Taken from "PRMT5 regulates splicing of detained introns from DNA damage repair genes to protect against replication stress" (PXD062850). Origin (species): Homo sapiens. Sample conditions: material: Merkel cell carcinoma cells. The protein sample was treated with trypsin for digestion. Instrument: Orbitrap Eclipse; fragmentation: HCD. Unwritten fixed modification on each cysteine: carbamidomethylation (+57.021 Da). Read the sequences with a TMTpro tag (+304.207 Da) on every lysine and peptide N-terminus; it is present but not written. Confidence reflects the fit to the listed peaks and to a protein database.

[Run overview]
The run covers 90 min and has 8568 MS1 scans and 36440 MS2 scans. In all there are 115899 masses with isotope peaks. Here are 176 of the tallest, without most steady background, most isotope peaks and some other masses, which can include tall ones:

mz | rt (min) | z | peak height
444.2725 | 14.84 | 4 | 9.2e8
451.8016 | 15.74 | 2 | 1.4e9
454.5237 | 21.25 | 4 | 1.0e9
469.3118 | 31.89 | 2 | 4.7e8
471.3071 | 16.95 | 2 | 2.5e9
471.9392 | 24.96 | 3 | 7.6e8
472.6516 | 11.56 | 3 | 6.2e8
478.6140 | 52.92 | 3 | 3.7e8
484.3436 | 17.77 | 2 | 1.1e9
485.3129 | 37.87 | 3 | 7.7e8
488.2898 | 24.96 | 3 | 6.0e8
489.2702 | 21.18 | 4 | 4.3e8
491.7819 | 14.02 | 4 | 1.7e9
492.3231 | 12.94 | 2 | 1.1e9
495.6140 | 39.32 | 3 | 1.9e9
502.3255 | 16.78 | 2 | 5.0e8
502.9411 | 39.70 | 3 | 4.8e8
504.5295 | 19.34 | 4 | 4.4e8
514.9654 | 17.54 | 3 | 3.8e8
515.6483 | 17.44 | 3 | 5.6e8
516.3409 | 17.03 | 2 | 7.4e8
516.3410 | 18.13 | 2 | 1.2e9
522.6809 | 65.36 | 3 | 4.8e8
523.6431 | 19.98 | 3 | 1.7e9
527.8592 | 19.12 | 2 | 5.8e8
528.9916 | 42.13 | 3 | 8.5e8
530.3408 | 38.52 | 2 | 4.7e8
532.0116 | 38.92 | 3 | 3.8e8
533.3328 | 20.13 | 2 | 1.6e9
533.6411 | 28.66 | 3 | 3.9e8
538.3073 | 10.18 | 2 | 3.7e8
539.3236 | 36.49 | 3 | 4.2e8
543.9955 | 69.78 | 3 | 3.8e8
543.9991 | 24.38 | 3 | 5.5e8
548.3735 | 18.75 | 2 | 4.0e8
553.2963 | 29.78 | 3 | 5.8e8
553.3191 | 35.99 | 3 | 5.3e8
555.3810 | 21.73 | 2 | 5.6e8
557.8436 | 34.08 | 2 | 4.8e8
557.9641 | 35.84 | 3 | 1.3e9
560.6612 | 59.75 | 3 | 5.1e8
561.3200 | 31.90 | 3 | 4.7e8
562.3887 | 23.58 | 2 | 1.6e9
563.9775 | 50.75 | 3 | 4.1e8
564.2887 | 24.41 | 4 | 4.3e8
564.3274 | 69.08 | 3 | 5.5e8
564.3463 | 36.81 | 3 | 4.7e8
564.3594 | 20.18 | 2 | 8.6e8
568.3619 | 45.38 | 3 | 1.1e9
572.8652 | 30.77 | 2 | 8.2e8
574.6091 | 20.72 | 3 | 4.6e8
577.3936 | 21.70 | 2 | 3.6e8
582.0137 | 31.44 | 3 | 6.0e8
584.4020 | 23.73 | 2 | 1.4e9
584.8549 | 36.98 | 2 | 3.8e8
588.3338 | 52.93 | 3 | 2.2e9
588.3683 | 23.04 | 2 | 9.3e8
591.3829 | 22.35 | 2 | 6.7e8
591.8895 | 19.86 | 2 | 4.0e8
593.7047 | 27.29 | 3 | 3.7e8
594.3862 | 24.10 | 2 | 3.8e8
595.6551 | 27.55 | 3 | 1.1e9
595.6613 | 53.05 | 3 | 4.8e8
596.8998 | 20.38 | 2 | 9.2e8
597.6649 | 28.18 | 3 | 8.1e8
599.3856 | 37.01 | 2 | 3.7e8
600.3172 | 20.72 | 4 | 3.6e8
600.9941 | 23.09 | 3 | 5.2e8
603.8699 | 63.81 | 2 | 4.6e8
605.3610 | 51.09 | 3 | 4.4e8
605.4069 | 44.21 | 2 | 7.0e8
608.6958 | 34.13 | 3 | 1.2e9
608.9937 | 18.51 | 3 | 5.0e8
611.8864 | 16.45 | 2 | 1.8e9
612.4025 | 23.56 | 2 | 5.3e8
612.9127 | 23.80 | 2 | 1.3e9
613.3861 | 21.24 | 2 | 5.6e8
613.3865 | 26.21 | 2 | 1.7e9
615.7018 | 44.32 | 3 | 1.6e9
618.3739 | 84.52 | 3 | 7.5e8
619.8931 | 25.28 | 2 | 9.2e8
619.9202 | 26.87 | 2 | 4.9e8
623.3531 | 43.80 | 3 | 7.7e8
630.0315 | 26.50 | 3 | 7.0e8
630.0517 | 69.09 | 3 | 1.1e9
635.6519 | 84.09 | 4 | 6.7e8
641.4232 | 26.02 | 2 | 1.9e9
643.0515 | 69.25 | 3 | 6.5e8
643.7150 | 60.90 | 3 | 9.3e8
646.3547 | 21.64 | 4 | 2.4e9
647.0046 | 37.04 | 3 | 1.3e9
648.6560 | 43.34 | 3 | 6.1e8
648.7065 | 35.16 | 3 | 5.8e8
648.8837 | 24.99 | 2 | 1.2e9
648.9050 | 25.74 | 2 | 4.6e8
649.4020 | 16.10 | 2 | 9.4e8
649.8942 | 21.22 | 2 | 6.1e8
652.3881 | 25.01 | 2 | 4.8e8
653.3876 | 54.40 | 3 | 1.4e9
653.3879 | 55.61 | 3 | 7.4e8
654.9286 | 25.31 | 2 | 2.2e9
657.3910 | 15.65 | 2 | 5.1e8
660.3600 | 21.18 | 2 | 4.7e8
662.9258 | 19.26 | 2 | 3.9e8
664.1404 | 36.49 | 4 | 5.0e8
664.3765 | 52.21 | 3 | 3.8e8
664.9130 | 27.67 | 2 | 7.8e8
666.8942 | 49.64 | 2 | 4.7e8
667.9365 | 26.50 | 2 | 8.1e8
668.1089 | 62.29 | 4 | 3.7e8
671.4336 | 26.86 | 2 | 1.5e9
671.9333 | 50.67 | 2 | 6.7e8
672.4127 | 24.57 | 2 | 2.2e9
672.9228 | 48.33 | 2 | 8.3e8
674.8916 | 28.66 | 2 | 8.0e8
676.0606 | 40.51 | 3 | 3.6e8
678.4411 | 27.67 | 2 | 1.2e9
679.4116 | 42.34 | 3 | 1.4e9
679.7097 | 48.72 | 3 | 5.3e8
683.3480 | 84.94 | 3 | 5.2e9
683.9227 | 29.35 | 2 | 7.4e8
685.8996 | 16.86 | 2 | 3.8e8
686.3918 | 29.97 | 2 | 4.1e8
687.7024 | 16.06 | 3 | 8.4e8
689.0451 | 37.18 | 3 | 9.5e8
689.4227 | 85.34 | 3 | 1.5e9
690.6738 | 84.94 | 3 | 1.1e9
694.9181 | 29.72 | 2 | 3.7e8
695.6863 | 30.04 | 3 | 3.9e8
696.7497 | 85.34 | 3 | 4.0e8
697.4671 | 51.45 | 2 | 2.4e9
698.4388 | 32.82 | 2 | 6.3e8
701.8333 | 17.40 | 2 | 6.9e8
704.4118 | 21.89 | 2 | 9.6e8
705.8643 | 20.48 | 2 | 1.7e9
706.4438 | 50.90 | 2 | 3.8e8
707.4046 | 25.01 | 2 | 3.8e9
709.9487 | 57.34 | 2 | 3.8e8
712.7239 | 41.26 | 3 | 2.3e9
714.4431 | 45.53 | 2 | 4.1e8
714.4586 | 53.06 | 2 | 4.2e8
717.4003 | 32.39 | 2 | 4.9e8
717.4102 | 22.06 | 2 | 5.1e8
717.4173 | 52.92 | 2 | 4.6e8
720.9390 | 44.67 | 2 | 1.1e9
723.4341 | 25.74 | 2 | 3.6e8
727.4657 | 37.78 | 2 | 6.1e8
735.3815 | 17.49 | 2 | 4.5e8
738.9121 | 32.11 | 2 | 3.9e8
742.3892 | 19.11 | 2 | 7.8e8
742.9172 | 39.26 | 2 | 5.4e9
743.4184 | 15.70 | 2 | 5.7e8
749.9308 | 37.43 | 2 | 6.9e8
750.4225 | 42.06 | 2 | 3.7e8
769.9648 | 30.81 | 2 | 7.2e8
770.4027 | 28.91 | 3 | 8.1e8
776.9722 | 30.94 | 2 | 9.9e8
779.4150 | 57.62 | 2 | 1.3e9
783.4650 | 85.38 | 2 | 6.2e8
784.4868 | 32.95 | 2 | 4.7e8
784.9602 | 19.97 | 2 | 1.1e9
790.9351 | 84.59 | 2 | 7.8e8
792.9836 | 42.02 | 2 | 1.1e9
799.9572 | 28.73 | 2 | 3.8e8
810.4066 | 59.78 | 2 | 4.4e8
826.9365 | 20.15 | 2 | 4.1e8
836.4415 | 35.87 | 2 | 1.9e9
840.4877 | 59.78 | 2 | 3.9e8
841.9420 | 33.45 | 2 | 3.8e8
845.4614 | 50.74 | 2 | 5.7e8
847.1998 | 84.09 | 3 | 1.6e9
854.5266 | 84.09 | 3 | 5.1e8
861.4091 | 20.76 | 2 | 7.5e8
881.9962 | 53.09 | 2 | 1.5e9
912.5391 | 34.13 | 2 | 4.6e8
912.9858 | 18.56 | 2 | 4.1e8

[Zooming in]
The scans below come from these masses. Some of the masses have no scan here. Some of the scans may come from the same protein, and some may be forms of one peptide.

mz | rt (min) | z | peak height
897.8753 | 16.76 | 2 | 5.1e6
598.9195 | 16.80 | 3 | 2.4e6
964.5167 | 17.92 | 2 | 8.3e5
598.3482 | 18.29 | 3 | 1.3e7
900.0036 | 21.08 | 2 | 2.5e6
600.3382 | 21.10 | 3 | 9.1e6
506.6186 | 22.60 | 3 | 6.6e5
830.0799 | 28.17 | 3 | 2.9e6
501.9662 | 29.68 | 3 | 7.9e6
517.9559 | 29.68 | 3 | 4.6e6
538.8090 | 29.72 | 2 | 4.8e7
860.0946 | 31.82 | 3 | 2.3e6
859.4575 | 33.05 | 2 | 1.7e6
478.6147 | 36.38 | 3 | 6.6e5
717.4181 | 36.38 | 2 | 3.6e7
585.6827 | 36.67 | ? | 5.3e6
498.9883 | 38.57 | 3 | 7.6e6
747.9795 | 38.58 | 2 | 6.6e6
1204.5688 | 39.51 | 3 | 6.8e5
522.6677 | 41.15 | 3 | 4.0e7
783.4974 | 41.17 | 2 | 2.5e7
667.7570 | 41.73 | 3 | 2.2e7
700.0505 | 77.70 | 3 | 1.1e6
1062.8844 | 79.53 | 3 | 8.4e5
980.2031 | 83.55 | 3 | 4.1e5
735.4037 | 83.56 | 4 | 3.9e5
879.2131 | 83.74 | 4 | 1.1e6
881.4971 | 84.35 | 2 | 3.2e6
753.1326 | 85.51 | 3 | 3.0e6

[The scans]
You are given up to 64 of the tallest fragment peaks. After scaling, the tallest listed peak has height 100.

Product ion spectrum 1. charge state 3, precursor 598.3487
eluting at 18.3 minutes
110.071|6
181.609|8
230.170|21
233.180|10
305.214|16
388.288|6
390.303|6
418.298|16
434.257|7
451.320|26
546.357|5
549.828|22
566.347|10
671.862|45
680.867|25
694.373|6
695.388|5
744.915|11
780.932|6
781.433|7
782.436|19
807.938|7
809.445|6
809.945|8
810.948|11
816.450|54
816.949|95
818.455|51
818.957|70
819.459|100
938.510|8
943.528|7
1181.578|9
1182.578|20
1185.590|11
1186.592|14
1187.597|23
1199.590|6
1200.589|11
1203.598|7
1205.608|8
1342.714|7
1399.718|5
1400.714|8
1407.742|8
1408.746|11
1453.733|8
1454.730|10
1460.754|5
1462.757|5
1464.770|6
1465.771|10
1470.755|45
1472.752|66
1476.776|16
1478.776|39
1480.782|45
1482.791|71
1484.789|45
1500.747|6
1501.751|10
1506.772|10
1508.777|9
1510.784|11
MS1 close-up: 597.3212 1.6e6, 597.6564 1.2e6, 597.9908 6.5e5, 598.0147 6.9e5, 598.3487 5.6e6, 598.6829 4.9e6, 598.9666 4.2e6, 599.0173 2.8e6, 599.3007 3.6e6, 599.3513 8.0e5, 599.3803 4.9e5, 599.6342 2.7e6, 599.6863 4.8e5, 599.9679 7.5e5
Matched peaks: nothing assigned
Peptide matches: no peptide assigned

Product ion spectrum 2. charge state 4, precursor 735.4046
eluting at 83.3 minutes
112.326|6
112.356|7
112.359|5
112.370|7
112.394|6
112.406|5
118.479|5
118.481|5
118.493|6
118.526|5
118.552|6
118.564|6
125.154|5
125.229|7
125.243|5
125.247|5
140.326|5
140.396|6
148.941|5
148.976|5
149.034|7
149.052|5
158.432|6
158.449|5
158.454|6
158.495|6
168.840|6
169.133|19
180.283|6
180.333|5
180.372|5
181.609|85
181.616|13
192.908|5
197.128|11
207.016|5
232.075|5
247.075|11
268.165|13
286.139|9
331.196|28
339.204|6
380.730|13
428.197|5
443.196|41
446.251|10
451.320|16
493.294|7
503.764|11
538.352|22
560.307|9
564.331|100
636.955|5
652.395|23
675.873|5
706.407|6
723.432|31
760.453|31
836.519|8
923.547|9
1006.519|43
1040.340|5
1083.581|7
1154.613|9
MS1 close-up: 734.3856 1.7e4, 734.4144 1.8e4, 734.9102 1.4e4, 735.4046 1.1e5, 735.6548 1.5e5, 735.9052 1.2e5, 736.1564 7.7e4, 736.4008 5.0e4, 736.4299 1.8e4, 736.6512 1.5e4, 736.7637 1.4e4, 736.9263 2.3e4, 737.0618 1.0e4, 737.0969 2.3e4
Matched peaks:
- 451.320: y1 +K
- 538.352: y2 +S
- 652.395: y3 +N
- 723.432: y4 +A
- 836.519: y5 +I
- 923.547: y6 +S
- 1083.581: y7 +C
- 1154.613: y8 +A
- 675.873: y10 2+ +PV
- 493.294: b2 +ST
- 564.331: b3 +A
- 760.453: b5 +PV
- 1006.519: b7 +MD
- 706.407: y4-NH3
- 268.165: internal APV
- 286.139: internal GLD
- 339.204: internal APVA
- 428.197: internal PVAC
- 443.196: internal PVMD
Peptide matches:
1. STAPVMDLLGLDAPVACSIANSK: high, 99%

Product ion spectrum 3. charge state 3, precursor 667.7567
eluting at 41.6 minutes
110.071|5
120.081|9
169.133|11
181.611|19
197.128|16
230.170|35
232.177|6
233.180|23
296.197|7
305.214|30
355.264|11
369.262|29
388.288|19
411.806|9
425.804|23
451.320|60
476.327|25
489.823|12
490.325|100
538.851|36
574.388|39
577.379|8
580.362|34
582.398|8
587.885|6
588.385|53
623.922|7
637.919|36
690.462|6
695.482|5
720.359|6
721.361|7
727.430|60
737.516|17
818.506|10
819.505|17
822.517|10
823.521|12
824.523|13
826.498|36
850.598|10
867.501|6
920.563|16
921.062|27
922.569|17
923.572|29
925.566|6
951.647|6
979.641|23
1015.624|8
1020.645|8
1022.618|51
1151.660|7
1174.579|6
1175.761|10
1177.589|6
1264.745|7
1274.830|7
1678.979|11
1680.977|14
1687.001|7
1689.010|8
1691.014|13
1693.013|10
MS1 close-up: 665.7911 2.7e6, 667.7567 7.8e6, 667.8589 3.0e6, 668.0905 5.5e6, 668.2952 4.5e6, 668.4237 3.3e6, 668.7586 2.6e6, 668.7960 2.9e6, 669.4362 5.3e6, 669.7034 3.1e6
Matched peaks:
- 451.320: y1 +K
- 580.362: y2 +E
- 727.430: y3 +F
- 826.498: y4 +V
- 925.566: y5 +V
- 1022.618: y6 +P
- 1151.660: y7 +E
- 1264.745: y8 +L
- 737.516: b1 +K
- 369.262: b1 2+
- 850.598: b2 +L
- 425.804: b2 2+
- 979.641: b3 +E
- 490.325: b3 2+
- 538.851: b4 2+ +P
- 1175.761: b5 +V
- 588.385: b5 2+
- 1274.830: b6 +V
- 637.919: b6 2+
- 951.647: a3
- 169.133: internal PV-CO
- 197.128: internal PV
- 296.197: internal PVV
- 120.081: Imm-F
- 305.214: whole tag
Peptide matches:
1. KLEPVVFEK: high, 99%

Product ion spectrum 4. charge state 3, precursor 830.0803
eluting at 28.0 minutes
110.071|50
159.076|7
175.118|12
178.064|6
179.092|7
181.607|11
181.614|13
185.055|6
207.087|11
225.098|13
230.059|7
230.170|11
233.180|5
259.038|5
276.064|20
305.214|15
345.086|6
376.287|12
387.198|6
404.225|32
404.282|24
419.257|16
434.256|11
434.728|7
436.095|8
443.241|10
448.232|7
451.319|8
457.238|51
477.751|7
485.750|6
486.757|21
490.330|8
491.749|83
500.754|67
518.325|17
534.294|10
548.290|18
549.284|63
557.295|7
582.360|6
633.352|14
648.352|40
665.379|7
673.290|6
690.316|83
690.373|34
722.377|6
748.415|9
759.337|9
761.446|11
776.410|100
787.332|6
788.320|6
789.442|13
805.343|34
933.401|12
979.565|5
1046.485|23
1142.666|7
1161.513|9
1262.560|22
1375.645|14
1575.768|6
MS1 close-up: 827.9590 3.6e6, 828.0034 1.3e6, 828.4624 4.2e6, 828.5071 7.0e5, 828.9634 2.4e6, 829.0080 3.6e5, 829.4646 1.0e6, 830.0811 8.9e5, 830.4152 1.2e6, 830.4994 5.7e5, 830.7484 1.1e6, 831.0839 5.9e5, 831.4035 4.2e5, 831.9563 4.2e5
Matched peaks:
- 175.118: y1 +R
- 404.225: y3 +QT
- 690.316: y6 +GND
- 805.343: y7 +N[Deamidated]
- 933.401: y8 +Q
- 1046.485: y9 +L
- 1161.513: y10 +D
- 1262.560: y11 +T
- 1375.645: y12 +I
- 1575.768: y14 +SI
- 434.256: b1 +E
- 549.284: b2 +D
- 648.352: b3 +V
- 776.410: b4 +Q
- 457.238: b5 2+ +H
- 500.754: b6 2+ +S
- 557.295: b7 2+ +I
- 387.198: y3-NH3
- 673.290: y6-NH3
- 787.332: y7-H2O
- 788.320: y7-NH3
- 448.232: b5-H2O 2+
- 491.749: b6-H2O 2+
- 548.290: b7-H2O 2+
- 748.415: a4
- 207.087: internal HS-H2O
- 225.098: internal HS
- 110.071: Imm-H
- 305.214: whole tag
Peptide matches:
1. EDVQHSIITDLQN[Deamidated]GNDQTR: high, 99%

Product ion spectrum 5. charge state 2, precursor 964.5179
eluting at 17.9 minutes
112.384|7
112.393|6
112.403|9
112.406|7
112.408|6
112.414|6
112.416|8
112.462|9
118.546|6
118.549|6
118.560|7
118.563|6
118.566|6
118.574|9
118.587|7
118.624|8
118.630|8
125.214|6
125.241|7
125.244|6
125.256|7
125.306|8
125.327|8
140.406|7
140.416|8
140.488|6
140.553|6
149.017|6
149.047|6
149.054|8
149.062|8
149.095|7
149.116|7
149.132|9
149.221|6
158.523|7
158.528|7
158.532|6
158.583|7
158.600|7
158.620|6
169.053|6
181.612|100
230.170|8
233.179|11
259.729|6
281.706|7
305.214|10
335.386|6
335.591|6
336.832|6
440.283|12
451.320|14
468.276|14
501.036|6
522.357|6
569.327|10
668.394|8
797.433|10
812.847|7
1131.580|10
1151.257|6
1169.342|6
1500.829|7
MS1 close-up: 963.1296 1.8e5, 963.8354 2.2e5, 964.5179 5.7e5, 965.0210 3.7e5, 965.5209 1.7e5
Matched peaks:
- 451.320: y1 +K
- 522.357: y2 +A
- 468.276: b1 +Y
- 569.327: b2 +T
- 668.394: b3 +V
- 797.433: b4 +E
- 1131.580: b7 +NGY
- 440.283: a1
- 305.214: whole tag
Peptide matches:
1. YTVENGYSTSAK: fairly high, 90%

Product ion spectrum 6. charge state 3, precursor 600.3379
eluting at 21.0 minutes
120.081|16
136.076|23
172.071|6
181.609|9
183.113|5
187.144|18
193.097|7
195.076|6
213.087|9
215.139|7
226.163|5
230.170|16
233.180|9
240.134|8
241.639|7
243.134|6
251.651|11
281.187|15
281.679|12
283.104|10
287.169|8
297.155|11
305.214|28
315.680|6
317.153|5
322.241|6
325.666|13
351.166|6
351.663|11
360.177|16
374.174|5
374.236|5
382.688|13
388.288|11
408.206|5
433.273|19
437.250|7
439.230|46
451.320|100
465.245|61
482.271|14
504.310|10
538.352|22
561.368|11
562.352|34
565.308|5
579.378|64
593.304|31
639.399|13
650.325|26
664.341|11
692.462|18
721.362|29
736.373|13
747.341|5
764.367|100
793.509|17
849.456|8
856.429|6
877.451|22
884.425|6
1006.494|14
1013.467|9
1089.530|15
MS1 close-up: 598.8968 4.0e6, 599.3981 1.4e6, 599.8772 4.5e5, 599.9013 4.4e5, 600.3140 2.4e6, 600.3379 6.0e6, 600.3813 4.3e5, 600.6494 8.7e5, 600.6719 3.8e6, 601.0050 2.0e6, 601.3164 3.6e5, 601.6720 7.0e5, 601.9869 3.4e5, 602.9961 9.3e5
Matched peaks:
- 451.320: y1 +K
- 226.163: y1 2+
- 579.378: y2 +Q
- 692.462: y3 +L
- 793.509: y4 +T
- 465.245: b1 +C
- 593.304: b2 +Q
- 650.325: b3 +G
- 764.367: b4 +N
- 877.451: b5 +L
- 1006.494: b6 +E
- 561.368: y2-H2O
- 562.352: y2-NH3
- 281.679: y2-NH3 2+
- 747.341: b4-NH3
- 1089.530: b7-H2O
- 437.250: a1
- 565.308: a2
- 736.373: a4
- 849.456: a5
- 172.071: internal GN
- 187.144: internal TL-CO
- 215.139: internal TL
- 243.134: internal LE
- 305.214: whole tag
Peptide matches:
1. CQGNLETLQK: high, 99%

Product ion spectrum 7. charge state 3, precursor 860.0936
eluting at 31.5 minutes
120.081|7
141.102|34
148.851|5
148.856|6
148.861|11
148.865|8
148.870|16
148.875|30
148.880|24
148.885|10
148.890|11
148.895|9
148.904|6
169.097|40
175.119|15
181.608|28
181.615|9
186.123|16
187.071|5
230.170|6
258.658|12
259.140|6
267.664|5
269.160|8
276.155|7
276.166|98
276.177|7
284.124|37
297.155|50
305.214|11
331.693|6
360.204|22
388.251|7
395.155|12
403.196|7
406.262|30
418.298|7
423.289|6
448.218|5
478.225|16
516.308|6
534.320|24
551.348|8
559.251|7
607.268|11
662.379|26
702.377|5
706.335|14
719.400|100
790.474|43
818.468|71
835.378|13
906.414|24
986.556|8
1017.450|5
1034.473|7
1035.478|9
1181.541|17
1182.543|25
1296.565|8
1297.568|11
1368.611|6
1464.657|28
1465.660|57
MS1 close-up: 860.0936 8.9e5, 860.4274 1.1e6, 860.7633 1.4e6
Matched peaks:
- 175.119: y1 +R
- 276.166: y2 +T
- 478.225: y4 +SD
- 607.268: y5 +E
- 706.335: y6 +V
- 835.378: y7 +E
- 906.414: y8 +A
- 1034.473: y9 +Q
- 1181.541: y10 +F
- 1296.565: y11 +D
- 1464.657: y13 +PA
- 406.262: b1 +T
- 534.320: b2 +Q
- 662.379: b3 +Q
- 719.400: b4 +G
- 818.468: b5 +V
- 986.556: b7 +PA
- 259.140: y2-NH3
- 1017.450: y9-NH3
- 516.308: b2-H2O
- 702.377: b4-NH3
- 790.474: a5
- 141.102: internal PA-CO
- 169.097: internal PA
- 187.071: internal AD
- 284.124: internal PAD
- 297.155: internal PAQ
- 559.251: internal PADFQ
- 120.081: Imm-F
- 305.214: whole tag
- 1035.478: y9 13C
- 1297.568: y11 13C
Peptide matches:
1. TQQGVPAQPADFQAEVESDTR: high, 99%

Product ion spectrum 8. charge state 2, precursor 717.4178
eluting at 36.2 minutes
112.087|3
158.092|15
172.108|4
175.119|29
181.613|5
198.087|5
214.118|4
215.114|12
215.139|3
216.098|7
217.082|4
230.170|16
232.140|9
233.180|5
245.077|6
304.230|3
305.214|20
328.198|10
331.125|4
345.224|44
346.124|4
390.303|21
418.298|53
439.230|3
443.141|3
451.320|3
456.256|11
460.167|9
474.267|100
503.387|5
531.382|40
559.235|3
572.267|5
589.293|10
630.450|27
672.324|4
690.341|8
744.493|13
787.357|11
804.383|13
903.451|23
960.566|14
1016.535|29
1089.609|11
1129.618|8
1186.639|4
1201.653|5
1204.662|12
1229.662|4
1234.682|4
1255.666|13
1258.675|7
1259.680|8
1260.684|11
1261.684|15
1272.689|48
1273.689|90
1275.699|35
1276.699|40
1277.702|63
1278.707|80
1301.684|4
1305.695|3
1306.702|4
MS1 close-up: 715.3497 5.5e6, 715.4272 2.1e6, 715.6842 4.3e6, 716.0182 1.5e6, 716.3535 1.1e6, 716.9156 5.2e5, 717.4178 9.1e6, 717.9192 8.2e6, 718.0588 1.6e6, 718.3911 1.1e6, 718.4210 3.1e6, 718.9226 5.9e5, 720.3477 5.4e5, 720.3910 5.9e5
Matched peaks:
- 175.119: y1 +R
- 232.140: y2 +G
- 345.224: y3 +L
- 474.267: y4 +E
- 589.293: y5 +D
- 690.341: y6 +T
- 804.383: y7 +N
- 903.451: y8 +V
- 1016.535: y9 +I
- 418.298: b1 +L
- 531.382: b2 +I
- 630.450: b3 +V
- 744.493: b4 +N
- 960.566: b6 +TD
- 1089.609: b7 +E
- 158.092: y1-NH3
- 215.114: y2-NH3
- 328.198: y3-NH3
- 456.256: y4-H2O
- 572.267: y5-NH3
- 672.324: y6-H2O
- 787.357: y7-NH3
- 390.303: a1
- 503.387: a2
- 198.087: internal NT-H2O
- 214.118: internal VN
- 216.098: internal NT
- 217.082: internal TD
- 245.077: internal DE
- 331.125: internal NTD
- 346.124: internal TDE
- 460.167: internal NTDE
- 112.087: Imm-R-NH3
- 305.214: whole tag
Peptide matches:
1. LIVNTDELGR: high, 99%

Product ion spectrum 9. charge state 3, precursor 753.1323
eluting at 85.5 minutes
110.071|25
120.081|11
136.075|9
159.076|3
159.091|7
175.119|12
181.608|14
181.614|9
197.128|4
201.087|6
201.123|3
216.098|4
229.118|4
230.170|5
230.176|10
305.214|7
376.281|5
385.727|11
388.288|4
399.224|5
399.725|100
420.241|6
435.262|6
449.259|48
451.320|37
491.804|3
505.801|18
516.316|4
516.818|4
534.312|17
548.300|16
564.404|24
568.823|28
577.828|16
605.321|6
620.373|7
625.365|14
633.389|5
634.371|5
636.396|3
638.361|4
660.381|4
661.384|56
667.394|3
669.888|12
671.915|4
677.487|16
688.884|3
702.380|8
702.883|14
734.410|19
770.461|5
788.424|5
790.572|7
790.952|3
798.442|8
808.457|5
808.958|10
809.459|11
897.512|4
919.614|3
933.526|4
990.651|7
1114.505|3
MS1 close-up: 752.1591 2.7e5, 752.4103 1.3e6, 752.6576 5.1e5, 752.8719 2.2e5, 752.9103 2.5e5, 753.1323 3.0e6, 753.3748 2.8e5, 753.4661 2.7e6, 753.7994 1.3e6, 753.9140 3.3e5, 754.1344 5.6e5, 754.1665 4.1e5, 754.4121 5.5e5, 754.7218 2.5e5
Matched peaks:
- 451.320: y1 +K
- 564.404: y2 +L
- 677.487: y3 +L
- 790.572: y4 +I
- 919.614: y5 +E
- 990.651: y6 +A
- 420.241: b1 +D
- 548.300: b3 +GA
- 661.384: b4 +L
- 798.442: b5 +H
- 399.725: b5 2+
- 897.512: b6 +V
- 449.259: b6 2+
- 505.801: b7 2+ +I
- 534.312: b8 2+ +G
- 577.828: b9 2+ +S
- 634.371: b10 2+ +L
- 669.888: b11 2+ +A
- 734.410: b12 2+ +E
- 790.952: b13 2+ +I
- 568.823: b9-H2O 2+
- 625.365: b10-H2O 2+
- 633.389: a4
- 201.087: internal AE
- 201.123: internal SL
- 110.071: Imm-H
- 305.214: whole tag
Peptide matches:
1. DGALHVIGSLAEILLK: high, 99%

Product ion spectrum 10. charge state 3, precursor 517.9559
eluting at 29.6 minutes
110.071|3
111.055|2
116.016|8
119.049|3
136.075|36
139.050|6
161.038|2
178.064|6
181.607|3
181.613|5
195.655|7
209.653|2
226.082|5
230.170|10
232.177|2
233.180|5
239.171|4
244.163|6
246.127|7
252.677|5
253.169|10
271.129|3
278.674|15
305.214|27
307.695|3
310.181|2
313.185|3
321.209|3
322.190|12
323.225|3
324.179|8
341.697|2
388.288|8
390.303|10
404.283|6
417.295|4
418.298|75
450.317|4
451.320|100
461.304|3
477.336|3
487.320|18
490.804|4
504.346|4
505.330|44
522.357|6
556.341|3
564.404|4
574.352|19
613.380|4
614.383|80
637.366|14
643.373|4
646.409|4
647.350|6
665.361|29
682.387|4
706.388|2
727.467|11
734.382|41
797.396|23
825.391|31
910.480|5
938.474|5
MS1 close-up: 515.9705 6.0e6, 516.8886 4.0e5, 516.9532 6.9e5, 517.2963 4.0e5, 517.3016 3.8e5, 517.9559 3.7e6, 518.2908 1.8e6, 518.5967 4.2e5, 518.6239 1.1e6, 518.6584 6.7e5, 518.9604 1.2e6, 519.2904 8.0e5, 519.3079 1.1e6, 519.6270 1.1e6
Matched peaks:
- 451.320: y1 +K
- 614.383: y2 +Y
- 307.695: y2 2+
- 727.467: y3 +L
- 418.298: b1 +L
- 505.330: b2 +S
- 665.361: b3 +C
- 825.391: b4 +C
- 938.474: b5 +L
- 487.320: b2-H2O
- 647.350: b3-H2O
- 390.303: a1
- 477.336: a2
- 637.366: a3
- 797.396: a4
- 910.480: a5
- 136.075: Imm-Y
- 305.214: whole tag
Peptide matches:
1. LSCCLYK: high, 99%

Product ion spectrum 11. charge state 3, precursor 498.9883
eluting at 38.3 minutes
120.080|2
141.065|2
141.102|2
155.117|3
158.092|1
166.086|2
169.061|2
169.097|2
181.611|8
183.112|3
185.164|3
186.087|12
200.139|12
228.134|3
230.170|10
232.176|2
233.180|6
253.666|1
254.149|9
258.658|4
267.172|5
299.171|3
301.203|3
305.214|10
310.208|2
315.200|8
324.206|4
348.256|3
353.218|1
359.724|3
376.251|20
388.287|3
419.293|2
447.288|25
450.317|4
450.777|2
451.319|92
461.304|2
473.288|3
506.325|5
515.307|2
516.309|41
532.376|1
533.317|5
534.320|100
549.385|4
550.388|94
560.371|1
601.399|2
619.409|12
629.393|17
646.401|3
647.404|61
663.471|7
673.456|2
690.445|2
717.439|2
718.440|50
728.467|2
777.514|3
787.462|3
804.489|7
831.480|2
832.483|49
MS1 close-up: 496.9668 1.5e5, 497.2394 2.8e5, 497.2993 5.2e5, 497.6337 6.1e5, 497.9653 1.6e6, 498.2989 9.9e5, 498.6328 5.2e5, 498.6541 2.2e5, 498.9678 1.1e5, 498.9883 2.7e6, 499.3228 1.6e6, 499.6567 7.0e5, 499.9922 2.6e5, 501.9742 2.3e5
Matched peaks:
- 451.319: y1 +K
- 550.388: y2 +V
- 663.471: y3 +I
- 777.514: y4 +N
- 376.251: b1 +A
- 447.288: b2 +A
- 534.320: b3 +S
- 647.404: b4 +I
- 718.440: b5 +A
- 832.483: b6 +N
- 532.376: y2-H2O
- 516.309: b3-H2O
- 629.393: b4-H2O
- 348.256: a1
- 419.293: a2
- 506.325: a3
- 619.409: a4
- 690.445: a5
- 804.489: a6
- 158.092: internal AN-CO
- 186.087: internal AN
- 200.139: internal NI-CO
- 228.134: internal NI
- 299.171: internal IAN
- 305.214: whole tag
Peptide matches:
1. AASIANIVK: high, 99%

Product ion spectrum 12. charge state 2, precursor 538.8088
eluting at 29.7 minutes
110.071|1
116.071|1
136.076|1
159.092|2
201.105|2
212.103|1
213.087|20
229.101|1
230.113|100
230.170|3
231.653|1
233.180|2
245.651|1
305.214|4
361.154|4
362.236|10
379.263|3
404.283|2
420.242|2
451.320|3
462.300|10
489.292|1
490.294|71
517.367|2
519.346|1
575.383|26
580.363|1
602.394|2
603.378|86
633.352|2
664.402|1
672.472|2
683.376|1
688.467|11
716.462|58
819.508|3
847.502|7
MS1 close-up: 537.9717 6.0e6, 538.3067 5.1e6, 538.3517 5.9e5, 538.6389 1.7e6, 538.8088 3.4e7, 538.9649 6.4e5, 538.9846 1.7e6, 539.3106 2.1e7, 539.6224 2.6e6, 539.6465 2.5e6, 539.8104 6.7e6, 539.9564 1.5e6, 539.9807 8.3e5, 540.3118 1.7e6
Matched peaks:
- 230.113: y2 +PN
- 361.154: y3 +M
- 362.236: b1 +G
- 490.294: b2 +Q
- 603.378: b3 +I
- 716.462: b4 +L
- 847.502: b5 +M
- 212.103: y2-H2O
- 213.087: y2-NH3
- 462.300: a2
- 575.383: a3
- 688.467: a4
- 819.508: a5
- 201.105: internal MP-CO
- 229.101: internal MP
- 305.214: whole tag
Peptide matches:
1. GQILMPN: fairly high, 95%

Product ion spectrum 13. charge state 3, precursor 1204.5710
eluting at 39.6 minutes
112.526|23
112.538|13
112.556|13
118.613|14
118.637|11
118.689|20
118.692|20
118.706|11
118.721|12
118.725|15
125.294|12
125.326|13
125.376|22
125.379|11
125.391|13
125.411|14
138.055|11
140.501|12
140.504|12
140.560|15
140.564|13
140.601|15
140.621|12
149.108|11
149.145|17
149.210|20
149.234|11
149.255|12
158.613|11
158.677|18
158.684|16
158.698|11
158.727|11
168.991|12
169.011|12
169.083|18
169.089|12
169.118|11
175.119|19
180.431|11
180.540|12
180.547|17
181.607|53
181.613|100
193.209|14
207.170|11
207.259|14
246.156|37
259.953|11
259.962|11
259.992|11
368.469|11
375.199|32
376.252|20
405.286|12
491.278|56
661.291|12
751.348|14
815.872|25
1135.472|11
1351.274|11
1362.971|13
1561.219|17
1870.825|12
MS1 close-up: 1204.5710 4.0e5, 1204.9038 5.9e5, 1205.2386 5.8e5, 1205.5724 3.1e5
Matched peaks:
- 175.119: y1 +R
- 246.156: y2 +A
- 375.199: y3 +E
- 661.291: y6 +GND
- 751.348: y13 2+
- 815.872: y14 2+ +E
- 1561.219: y30 2+
- 376.252: b1 +A
- 491.278: b2 +D
Peptide matches:
1. ADPAFGLESSGIAGTTSDEPERIEESGNDEAR: fairly high, 90%

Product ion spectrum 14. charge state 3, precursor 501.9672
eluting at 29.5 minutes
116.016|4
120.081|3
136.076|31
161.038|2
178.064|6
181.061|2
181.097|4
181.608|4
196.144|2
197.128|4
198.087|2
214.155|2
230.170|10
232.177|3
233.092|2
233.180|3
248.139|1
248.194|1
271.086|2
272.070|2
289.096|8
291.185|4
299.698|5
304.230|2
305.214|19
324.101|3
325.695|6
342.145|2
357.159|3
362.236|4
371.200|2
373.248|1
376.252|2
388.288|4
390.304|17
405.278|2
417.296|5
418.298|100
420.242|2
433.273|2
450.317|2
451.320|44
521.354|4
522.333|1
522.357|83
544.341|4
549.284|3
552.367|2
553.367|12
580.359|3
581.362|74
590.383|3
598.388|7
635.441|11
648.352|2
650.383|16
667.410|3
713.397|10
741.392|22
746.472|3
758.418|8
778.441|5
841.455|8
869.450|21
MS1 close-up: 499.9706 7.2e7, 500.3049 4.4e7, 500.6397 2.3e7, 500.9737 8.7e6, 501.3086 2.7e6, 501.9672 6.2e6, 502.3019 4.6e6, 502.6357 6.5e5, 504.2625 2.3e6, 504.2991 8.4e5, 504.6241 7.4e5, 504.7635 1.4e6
Matched peaks:
- 451.320: y1 +K
- 522.357: y2 +A
- 635.441: y3 +I
- 418.298: b1 +L
- 581.362: b2 +Y
- 741.392: b3 +C
- 869.450: b4 +Q
- 746.472: y4-NH3
- 390.304: a1
- 553.367: a2
- 713.397: a3
- 841.455: a4
- 289.096: internal CQ
- 324.101: internal YC
- 136.076: Imm-Y
- 305.214: whole tag
Peptide matches:
1. LYCQIAK: high, 99%

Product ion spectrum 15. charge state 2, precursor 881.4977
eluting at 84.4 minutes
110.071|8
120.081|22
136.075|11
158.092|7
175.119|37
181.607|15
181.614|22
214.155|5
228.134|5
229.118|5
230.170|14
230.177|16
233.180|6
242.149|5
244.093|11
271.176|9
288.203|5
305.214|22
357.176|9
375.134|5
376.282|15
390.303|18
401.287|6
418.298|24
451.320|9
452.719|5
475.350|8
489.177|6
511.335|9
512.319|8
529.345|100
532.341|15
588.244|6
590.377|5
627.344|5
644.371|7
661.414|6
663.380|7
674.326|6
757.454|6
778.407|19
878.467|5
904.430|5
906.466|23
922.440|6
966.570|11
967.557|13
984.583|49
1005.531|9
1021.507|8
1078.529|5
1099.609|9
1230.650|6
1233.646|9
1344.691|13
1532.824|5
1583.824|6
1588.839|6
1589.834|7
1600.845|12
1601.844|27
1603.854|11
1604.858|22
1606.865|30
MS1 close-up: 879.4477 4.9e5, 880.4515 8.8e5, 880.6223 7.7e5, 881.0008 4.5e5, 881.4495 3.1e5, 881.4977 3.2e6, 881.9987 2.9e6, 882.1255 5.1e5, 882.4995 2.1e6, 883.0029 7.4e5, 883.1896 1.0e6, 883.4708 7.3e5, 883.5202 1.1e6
Matched peaks:
- 175.119: y1 +R
- 288.203: y2 +L
- 401.287: y3 +I
- 529.345: y4 +Q
- 644.371: y5 +D
- 757.454: y6 +L
- 984.583: y8 +QV
- 1099.609: y9 +D
- 1230.650: y10 +M
- 1344.691: y11 +N
- 418.298: b1 +L
- 532.341: b2 +N
- 663.380: b3 +M
- 778.407: b4 +D
- 906.466: b5 +Q
- 1005.531: b6 +V
- 1233.646: b8 +LD
- 158.092: y1-NH3
- 271.176: y2-NH3
- 511.335: y4-H2O
- 512.319: y4-NH3
- 627.344: y5-NH3
- 966.570: y8-H2O
- 967.557: y8-NH3
- 390.303: a1
- 878.467: a5
- 214.155: internal QI-CO
- 228.134: internal QV
- 229.118: internal LD
- 242.149: internal QI
- 244.093: internal DQ
- 357.176: internal LDQ
- 375.134: internal MDQ
- 489.177: internal NMDQ
- 305.214: whole tag
Peptide matches:
1. LNMDQVLDQILR: high, 99%

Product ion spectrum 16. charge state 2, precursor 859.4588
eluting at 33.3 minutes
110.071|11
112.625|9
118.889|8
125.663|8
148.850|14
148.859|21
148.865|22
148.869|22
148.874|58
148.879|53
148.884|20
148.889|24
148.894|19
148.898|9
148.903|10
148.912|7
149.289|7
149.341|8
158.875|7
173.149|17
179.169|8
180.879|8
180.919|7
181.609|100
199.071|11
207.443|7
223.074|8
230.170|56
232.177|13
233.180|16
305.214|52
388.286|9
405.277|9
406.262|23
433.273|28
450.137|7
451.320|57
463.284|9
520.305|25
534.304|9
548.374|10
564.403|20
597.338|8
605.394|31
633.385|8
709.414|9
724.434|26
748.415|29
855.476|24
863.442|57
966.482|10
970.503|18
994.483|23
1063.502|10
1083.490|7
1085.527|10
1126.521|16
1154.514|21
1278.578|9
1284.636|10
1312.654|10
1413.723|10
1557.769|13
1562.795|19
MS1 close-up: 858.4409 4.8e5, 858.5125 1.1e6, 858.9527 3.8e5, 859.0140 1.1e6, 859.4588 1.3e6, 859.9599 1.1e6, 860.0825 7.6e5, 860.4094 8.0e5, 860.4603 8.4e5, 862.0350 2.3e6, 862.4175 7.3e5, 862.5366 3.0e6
Matched peaks:
- 451.320: y1 +K
- 564.403: y2 +L
- 724.434: y3 +C
- 855.476: y4 +M
- 970.503: y5 +D
- 1085.527: y6 +D
- 1312.654: y9 +GGI
- 406.262: b1 +T
- 463.284: b2 +G
- 520.305: b3 +G
- 633.385: b4 +I
- 748.415: b5 +D
- 863.442: b6 +D
- 994.483: b7 +M
- 1154.514: b8 +C
- 605.394: a4
- 966.482: a7
- 1126.521: a8
- 305.214: whole tag
Peptide matches:
1. TGGIDDMCLK: high, 99%

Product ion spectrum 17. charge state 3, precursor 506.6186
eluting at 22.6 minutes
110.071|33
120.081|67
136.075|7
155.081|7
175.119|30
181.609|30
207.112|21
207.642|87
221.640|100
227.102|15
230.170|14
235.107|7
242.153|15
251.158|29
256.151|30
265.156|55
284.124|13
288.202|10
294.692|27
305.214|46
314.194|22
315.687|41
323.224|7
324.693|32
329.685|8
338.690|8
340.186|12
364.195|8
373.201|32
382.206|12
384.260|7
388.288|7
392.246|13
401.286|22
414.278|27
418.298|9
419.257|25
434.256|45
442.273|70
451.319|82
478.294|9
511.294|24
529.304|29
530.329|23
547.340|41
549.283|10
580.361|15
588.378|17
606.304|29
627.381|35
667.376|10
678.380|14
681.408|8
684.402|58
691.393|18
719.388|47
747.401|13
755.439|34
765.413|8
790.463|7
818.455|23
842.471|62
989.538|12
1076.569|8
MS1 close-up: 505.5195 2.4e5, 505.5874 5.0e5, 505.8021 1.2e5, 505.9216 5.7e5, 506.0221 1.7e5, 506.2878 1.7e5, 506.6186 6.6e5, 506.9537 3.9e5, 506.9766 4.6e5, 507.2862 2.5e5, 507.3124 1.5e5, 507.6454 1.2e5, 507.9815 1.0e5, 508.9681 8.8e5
Matched peaks:
- 175.119: y1 +R
- 288.202: y2 +L
- 401.286: y3 +L
- 530.329: y4 +E
- 627.381: y5 +P
- 314.194: y5 2+
- 684.402: y6 +G
- 755.439: y7 +A
- 842.471: y8 +S
- 989.538: y9 +F
- 1076.569: y10 +S
- 442.273: b1 +H
- 221.640: b1 2+
- 529.304: b2 +S
- 265.156: b2 2+
- 338.690: b3 2+ +F
- 382.206: b4 2+ +S
- 384.260: y3-NH3
- 667.376: y6-NH3
- 511.294: b2-H2O
- 256.151: b2-H2O 2+
- 329.685: b3-H2O 2+
- 373.201: b4-H2O 2+
- 414.278: a1
- 155.081: internal GP
- 207.112: internal SF-CO
- 227.102: internal PE
- 235.107: internal SF
- 284.124: internal GPE
- 340.186: internal PEL
- 110.071: Imm-H
- 120.081: Imm-F
- 305.214: whole tag
Peptide matches:
1. HSFSAGPELLR: high, 99%

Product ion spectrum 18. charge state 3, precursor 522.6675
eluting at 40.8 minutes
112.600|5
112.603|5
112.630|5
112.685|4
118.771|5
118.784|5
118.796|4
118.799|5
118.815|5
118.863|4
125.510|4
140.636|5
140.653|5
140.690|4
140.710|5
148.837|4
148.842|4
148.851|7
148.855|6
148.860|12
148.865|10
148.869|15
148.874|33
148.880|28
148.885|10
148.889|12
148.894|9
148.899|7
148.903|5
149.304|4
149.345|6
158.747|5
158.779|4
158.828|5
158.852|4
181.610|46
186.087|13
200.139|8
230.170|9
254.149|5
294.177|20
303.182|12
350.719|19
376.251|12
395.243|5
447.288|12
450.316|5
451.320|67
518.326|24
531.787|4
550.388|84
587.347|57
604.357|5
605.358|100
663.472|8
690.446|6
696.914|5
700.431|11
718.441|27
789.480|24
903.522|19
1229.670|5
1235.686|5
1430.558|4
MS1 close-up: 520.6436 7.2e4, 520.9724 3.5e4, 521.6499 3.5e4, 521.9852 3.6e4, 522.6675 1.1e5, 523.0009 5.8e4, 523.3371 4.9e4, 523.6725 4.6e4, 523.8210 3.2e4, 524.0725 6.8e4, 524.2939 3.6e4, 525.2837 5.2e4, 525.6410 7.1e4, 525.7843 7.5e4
Relative to scan 11, the neutral mass is about 71.04 Da heavier. Recurring here: scan 11's b1, b2, y1, y2 and y3. Shifted by that mass: scan 11's b3 to 605.358 (b4 here), b4 to 718.441 (b5 here), b5 to 789.480 (b6 here), b6 to 903.522 (b7 here).
Matched peaks:
- 451.320: y1 +K
- 550.388: y2 +V
- 663.472: y3 +I
- 376.251: b1 +A
- 447.288: b2 +A
- 518.326: b3 +A
- 605.358: b4 +S
- 718.441: b5 +I
- 789.480: b6 +A
- 903.522: b7 +N
- 587.347: b4-H2O
- 700.431: b5-H2O
- 690.446: a5
- 186.087: internal AN
Peptide matches:
1. AAASIANIVK: high, 99%

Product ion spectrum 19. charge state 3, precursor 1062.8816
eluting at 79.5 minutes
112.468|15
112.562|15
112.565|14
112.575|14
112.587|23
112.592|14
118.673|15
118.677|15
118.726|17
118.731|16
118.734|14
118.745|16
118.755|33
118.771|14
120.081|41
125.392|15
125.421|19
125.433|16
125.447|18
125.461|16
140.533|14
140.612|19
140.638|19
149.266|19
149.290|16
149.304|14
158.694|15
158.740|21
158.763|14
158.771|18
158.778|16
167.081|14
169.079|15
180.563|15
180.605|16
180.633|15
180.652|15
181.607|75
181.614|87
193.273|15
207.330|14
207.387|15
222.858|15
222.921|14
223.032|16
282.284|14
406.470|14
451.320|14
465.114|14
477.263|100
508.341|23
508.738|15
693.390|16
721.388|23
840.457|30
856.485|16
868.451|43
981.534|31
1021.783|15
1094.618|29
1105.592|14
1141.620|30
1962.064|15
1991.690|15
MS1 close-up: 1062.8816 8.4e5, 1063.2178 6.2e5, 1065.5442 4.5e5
Matched peaks:
- 451.320: y1 +K
- 508.341: y2 +G
- 856.485: y6
- 1141.620: y9 +PST
- 477.263: b2 +GD
- 721.388: b4 +PF
- 868.451: b5 +F
- 981.534: b6 +I
- 1094.618: b7 +L
- 693.390: a4
- 840.457: a5
- 120.081: Imm-F
Peptide matches:
1. GDPFFILPSFQSESSTPSTGGFSGK picked at isotope +1: fairly high, 90%

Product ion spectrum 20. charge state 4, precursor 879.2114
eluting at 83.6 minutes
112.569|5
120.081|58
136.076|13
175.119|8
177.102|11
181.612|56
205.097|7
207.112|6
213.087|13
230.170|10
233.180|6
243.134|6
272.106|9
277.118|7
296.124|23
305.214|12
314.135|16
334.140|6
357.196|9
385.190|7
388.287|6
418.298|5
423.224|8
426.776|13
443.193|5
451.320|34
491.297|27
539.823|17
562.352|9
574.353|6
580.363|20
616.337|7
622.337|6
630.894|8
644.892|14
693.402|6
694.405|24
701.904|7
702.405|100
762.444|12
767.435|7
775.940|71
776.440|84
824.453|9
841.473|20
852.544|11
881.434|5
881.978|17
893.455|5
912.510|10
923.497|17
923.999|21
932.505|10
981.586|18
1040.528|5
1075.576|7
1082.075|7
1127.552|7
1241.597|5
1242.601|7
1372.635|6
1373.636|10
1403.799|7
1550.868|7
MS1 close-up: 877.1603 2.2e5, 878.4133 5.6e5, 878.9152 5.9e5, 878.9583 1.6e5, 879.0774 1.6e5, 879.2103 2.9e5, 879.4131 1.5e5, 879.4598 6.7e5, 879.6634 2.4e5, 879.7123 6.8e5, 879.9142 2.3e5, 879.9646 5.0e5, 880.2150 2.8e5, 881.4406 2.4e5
Matched peaks:
- 451.320: y1 +K
- 580.363: y2 +E
- 694.405: y3 +N
- 841.473: y4 +F
- 912.510: y5 +A
- 1075.576: y6 +Y
- 852.544: b2 +KD
- 426.776: b2 2+
- 981.586: b3 +E
- 491.297: b3 2+
- 539.823: b4 2+ +P
- 644.892: b6 2+ +PL
- 1403.799: b7 +D
- 702.405: b7 2+
- 1550.868: b8 +F
- 775.940: b8 2+
- 881.978: b10 2+ +PD
- 932.505: b11 2+ +T
- 1082.075: b14 2+ +LEG
- 562.352: y2-H2O
- 693.402: b7-H2O 2+
- 923.497: b11-H2O 2+
- 177.102: internal GF-CO
- 205.097: internal GF
- 213.087: internal PD
- 243.134: internal LE
- 277.118: internal FE
- 296.124: internal PDT-H2O
- 314.135: internal PDT
- 334.140: internal EGF
- 423.224: internal PPLD
- 120.081: Imm-F
- 136.076: Imm-Y
- 305.214: whole tag
- 776.440: b8 2+ 13C
- 923.999: b11-H2O 2+ 13C
Peptide matches:
1. KDEPPLDFPDTLEGFEYAFNEK: high, 99%

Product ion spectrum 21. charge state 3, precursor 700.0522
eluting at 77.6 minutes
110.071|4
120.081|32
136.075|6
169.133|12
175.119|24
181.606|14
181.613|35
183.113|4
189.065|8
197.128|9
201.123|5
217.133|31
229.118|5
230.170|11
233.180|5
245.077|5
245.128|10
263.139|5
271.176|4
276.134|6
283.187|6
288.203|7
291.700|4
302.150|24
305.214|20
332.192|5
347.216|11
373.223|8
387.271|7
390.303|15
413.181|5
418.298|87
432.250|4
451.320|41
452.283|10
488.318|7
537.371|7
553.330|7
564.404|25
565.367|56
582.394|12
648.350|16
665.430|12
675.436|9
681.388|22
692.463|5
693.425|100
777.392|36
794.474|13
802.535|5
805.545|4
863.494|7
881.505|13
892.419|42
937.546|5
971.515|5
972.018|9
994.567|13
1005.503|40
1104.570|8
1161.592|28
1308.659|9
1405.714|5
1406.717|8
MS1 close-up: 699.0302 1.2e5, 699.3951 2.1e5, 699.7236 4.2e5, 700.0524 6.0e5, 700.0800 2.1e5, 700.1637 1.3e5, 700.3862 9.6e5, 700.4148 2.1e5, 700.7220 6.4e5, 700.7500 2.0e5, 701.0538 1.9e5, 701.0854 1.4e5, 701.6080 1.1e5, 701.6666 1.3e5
Matched peaks:
- 175.119: y1 +R
- 288.203: y2 +L
- 387.271: y3 +V
- 488.318: y4 +T
- 648.350: y5 +C
- 777.392: y6 +E
- 892.419: y7 +D
- 1005.503: y8 +I
- 1104.570: y9 +V
- 1161.592: y10 +G
- 1308.659: y11 +F
- 1405.714: y12 +P
- 418.298: b1 +L
- 565.367: b2 +F
- 693.425: b3 +Q
- 937.546: b5 +PF
- 994.567: b6 +G
- 271.176: y2-NH3
- 390.303: a1
- 537.371: a2
- 665.430: a3
- 183.113: internal TV-H2O
- 201.123: internal TV
- 217.133: internal PF-CO
- 229.118: internal ID
- 245.077: internal DE
- 245.128: internal PF
- 276.134: internal FQ
- 302.150: internal PFG
- 120.081: Imm-F
- 305.214: whole tag
- 1406.717: y12 13C
Peptide matches:
1. LFQPFGVIDECTVLR: high, 99%

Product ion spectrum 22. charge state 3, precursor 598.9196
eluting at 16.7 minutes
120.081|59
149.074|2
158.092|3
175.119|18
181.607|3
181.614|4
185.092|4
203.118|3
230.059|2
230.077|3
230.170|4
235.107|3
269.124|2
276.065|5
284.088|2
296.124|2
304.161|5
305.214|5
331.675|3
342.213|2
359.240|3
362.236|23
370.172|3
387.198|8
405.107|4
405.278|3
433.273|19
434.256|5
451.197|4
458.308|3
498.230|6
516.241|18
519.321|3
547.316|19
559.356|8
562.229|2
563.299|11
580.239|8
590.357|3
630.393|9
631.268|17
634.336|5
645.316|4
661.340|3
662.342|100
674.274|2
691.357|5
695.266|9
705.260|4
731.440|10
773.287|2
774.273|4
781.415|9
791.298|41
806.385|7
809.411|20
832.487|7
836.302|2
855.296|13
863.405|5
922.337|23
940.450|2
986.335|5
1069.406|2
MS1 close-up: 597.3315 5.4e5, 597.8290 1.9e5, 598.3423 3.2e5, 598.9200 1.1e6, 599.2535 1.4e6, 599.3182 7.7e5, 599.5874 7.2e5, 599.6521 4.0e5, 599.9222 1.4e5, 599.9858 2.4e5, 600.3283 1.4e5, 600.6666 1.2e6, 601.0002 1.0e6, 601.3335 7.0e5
Matched peaks:
- 175.119: y1 +R
- 304.161: y2 +E
- 451.197: y3 +M[Oxidation]
- 580.239: y4 +E
- 695.266: y5 +D
- 855.296: y6 +C
- 986.335: y7 +M
- 362.236: b1 +G
- 433.273: b2 +A
- 547.316: b3 +N
- 662.342: b4 +D
- 809.411: b5 +F
- 940.450: b6 +M
- 158.092: y1-NH3
- 387.198: y3-CH4SO
- 516.241: y4-CH4SO
- 562.229: y4-H2O
- 631.268: y5-CH4SO
- 791.298: y6-CH4SO
- 922.337: y7-CH4SO
- 1069.406: y8-CH4SO
- 645.316: b4-NH3
- 405.278: a2
- 519.321: a3
- 781.415: a5
- 230.077: internal ND
- 276.065: internal CD
- 405.107: internal CDE
- 120.081: Imm-F
- 305.214: whole tag
Peptide matches:
1. GANDFMCDEM[Oxidation]ER: high, 99%

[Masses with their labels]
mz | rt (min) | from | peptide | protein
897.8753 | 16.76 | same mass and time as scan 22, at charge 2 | GANDFMCDEM[Oxidation]ER | TCP1
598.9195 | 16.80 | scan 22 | GANDFMCDEM[Oxidation]ER | TCP1
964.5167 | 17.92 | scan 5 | YTVENGYSTSAK | POLD1
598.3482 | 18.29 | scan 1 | no label | -
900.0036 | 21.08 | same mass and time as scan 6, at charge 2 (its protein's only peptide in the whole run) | CQGNLETLQK | ERCC2 (rests on one peptide)
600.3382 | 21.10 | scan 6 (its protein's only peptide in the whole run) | CQGNLETLQK | ERCC2 (rests on one peptide)
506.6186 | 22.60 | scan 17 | HSFSAGPELLR | ARFGEF3
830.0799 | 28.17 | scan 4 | EDVQHSIITDLQN[Deamidated]GNDQTR | POLD1
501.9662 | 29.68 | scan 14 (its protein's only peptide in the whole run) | LYCQIAK | TP63 (or a close relative) (rests on one peptide)
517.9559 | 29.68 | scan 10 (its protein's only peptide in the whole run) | LSCCLYK | MORC2 (rests on one peptide)
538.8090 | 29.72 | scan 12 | GQILMPN | RPL32
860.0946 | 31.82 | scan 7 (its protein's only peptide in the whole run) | TQQGVPAQPADFQAEVESDTR | PTPRF (rests on one peptide)
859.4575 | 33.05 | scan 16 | TGGIDDMCLK | TCP1
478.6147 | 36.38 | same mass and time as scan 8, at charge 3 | LIVNTDELGR | TCP1
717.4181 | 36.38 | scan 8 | LIVNTDELGR | TCP1
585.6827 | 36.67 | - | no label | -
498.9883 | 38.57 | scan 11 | AASIANIVK | TCP1
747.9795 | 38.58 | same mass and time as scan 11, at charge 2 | AASIANIVK | TCP1
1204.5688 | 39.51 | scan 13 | ADPAFGLESSGIAGTTSDEPERIEESGNDEAR | SMARCC2
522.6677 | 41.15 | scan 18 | AAASIANIVK | TCP1
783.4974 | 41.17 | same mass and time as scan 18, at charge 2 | AAASIANIVK | TCP1
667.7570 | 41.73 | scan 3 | KLEPVVFEK | SMAP2
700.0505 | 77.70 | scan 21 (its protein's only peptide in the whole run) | LFQPFGVIDECTVLR | CELF5 (rests on one peptide)
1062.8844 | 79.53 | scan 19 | GDPFFILPSFQSESSTPSTGGFSGK picked at isotope +1 | ARFGEF3
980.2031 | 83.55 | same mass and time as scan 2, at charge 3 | STAPVMDLLGLDAPVACSIANSK | SMAP2
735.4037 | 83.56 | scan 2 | STAPVMDLLGLDAPVACSIANSK | SMAP2
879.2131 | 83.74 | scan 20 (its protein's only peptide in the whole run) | KDEPPLDFPDTLEGFEYAFNEK | ARB2A (rests on one peptide)
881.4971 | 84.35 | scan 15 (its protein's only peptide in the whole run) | LNMDQVLDQILR | FBXO38 (rests on one peptide)
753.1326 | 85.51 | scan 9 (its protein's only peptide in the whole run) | DGALHVIGSLAEILLK | IPO8 (rests on one peptide)

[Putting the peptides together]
- Scans 2 and 3: 2 peptides of Stromal membrane-associated protein 2 (SMAP2, Q8WU79). These scans cover residues 152-160 and 180-202 of its 429 residues.
- Scans 4 and 5: 2 peptides of DNA polymerase delta catalytic subunit (POLD1, P28340). These scans cover residues 487-505 and 739-750 of its 1107 residues.
- Scans 8, 11, 16, 18 and 22: 5 peptides of T-complex protein 1 subunit alpha (TCP1, P17987). These scans cover residues 24-33, 136-145, 289-298 and 379-390 of its 556 residues.
- Scans 17 and 19: 2 peptides of Brefeldin A-inhibited guanine nucleotide-exchange protein 3 (ARFGEF3, Q5TH69). These scans cover residues 1934-1958 and 2078-2088 of its 2177 residues.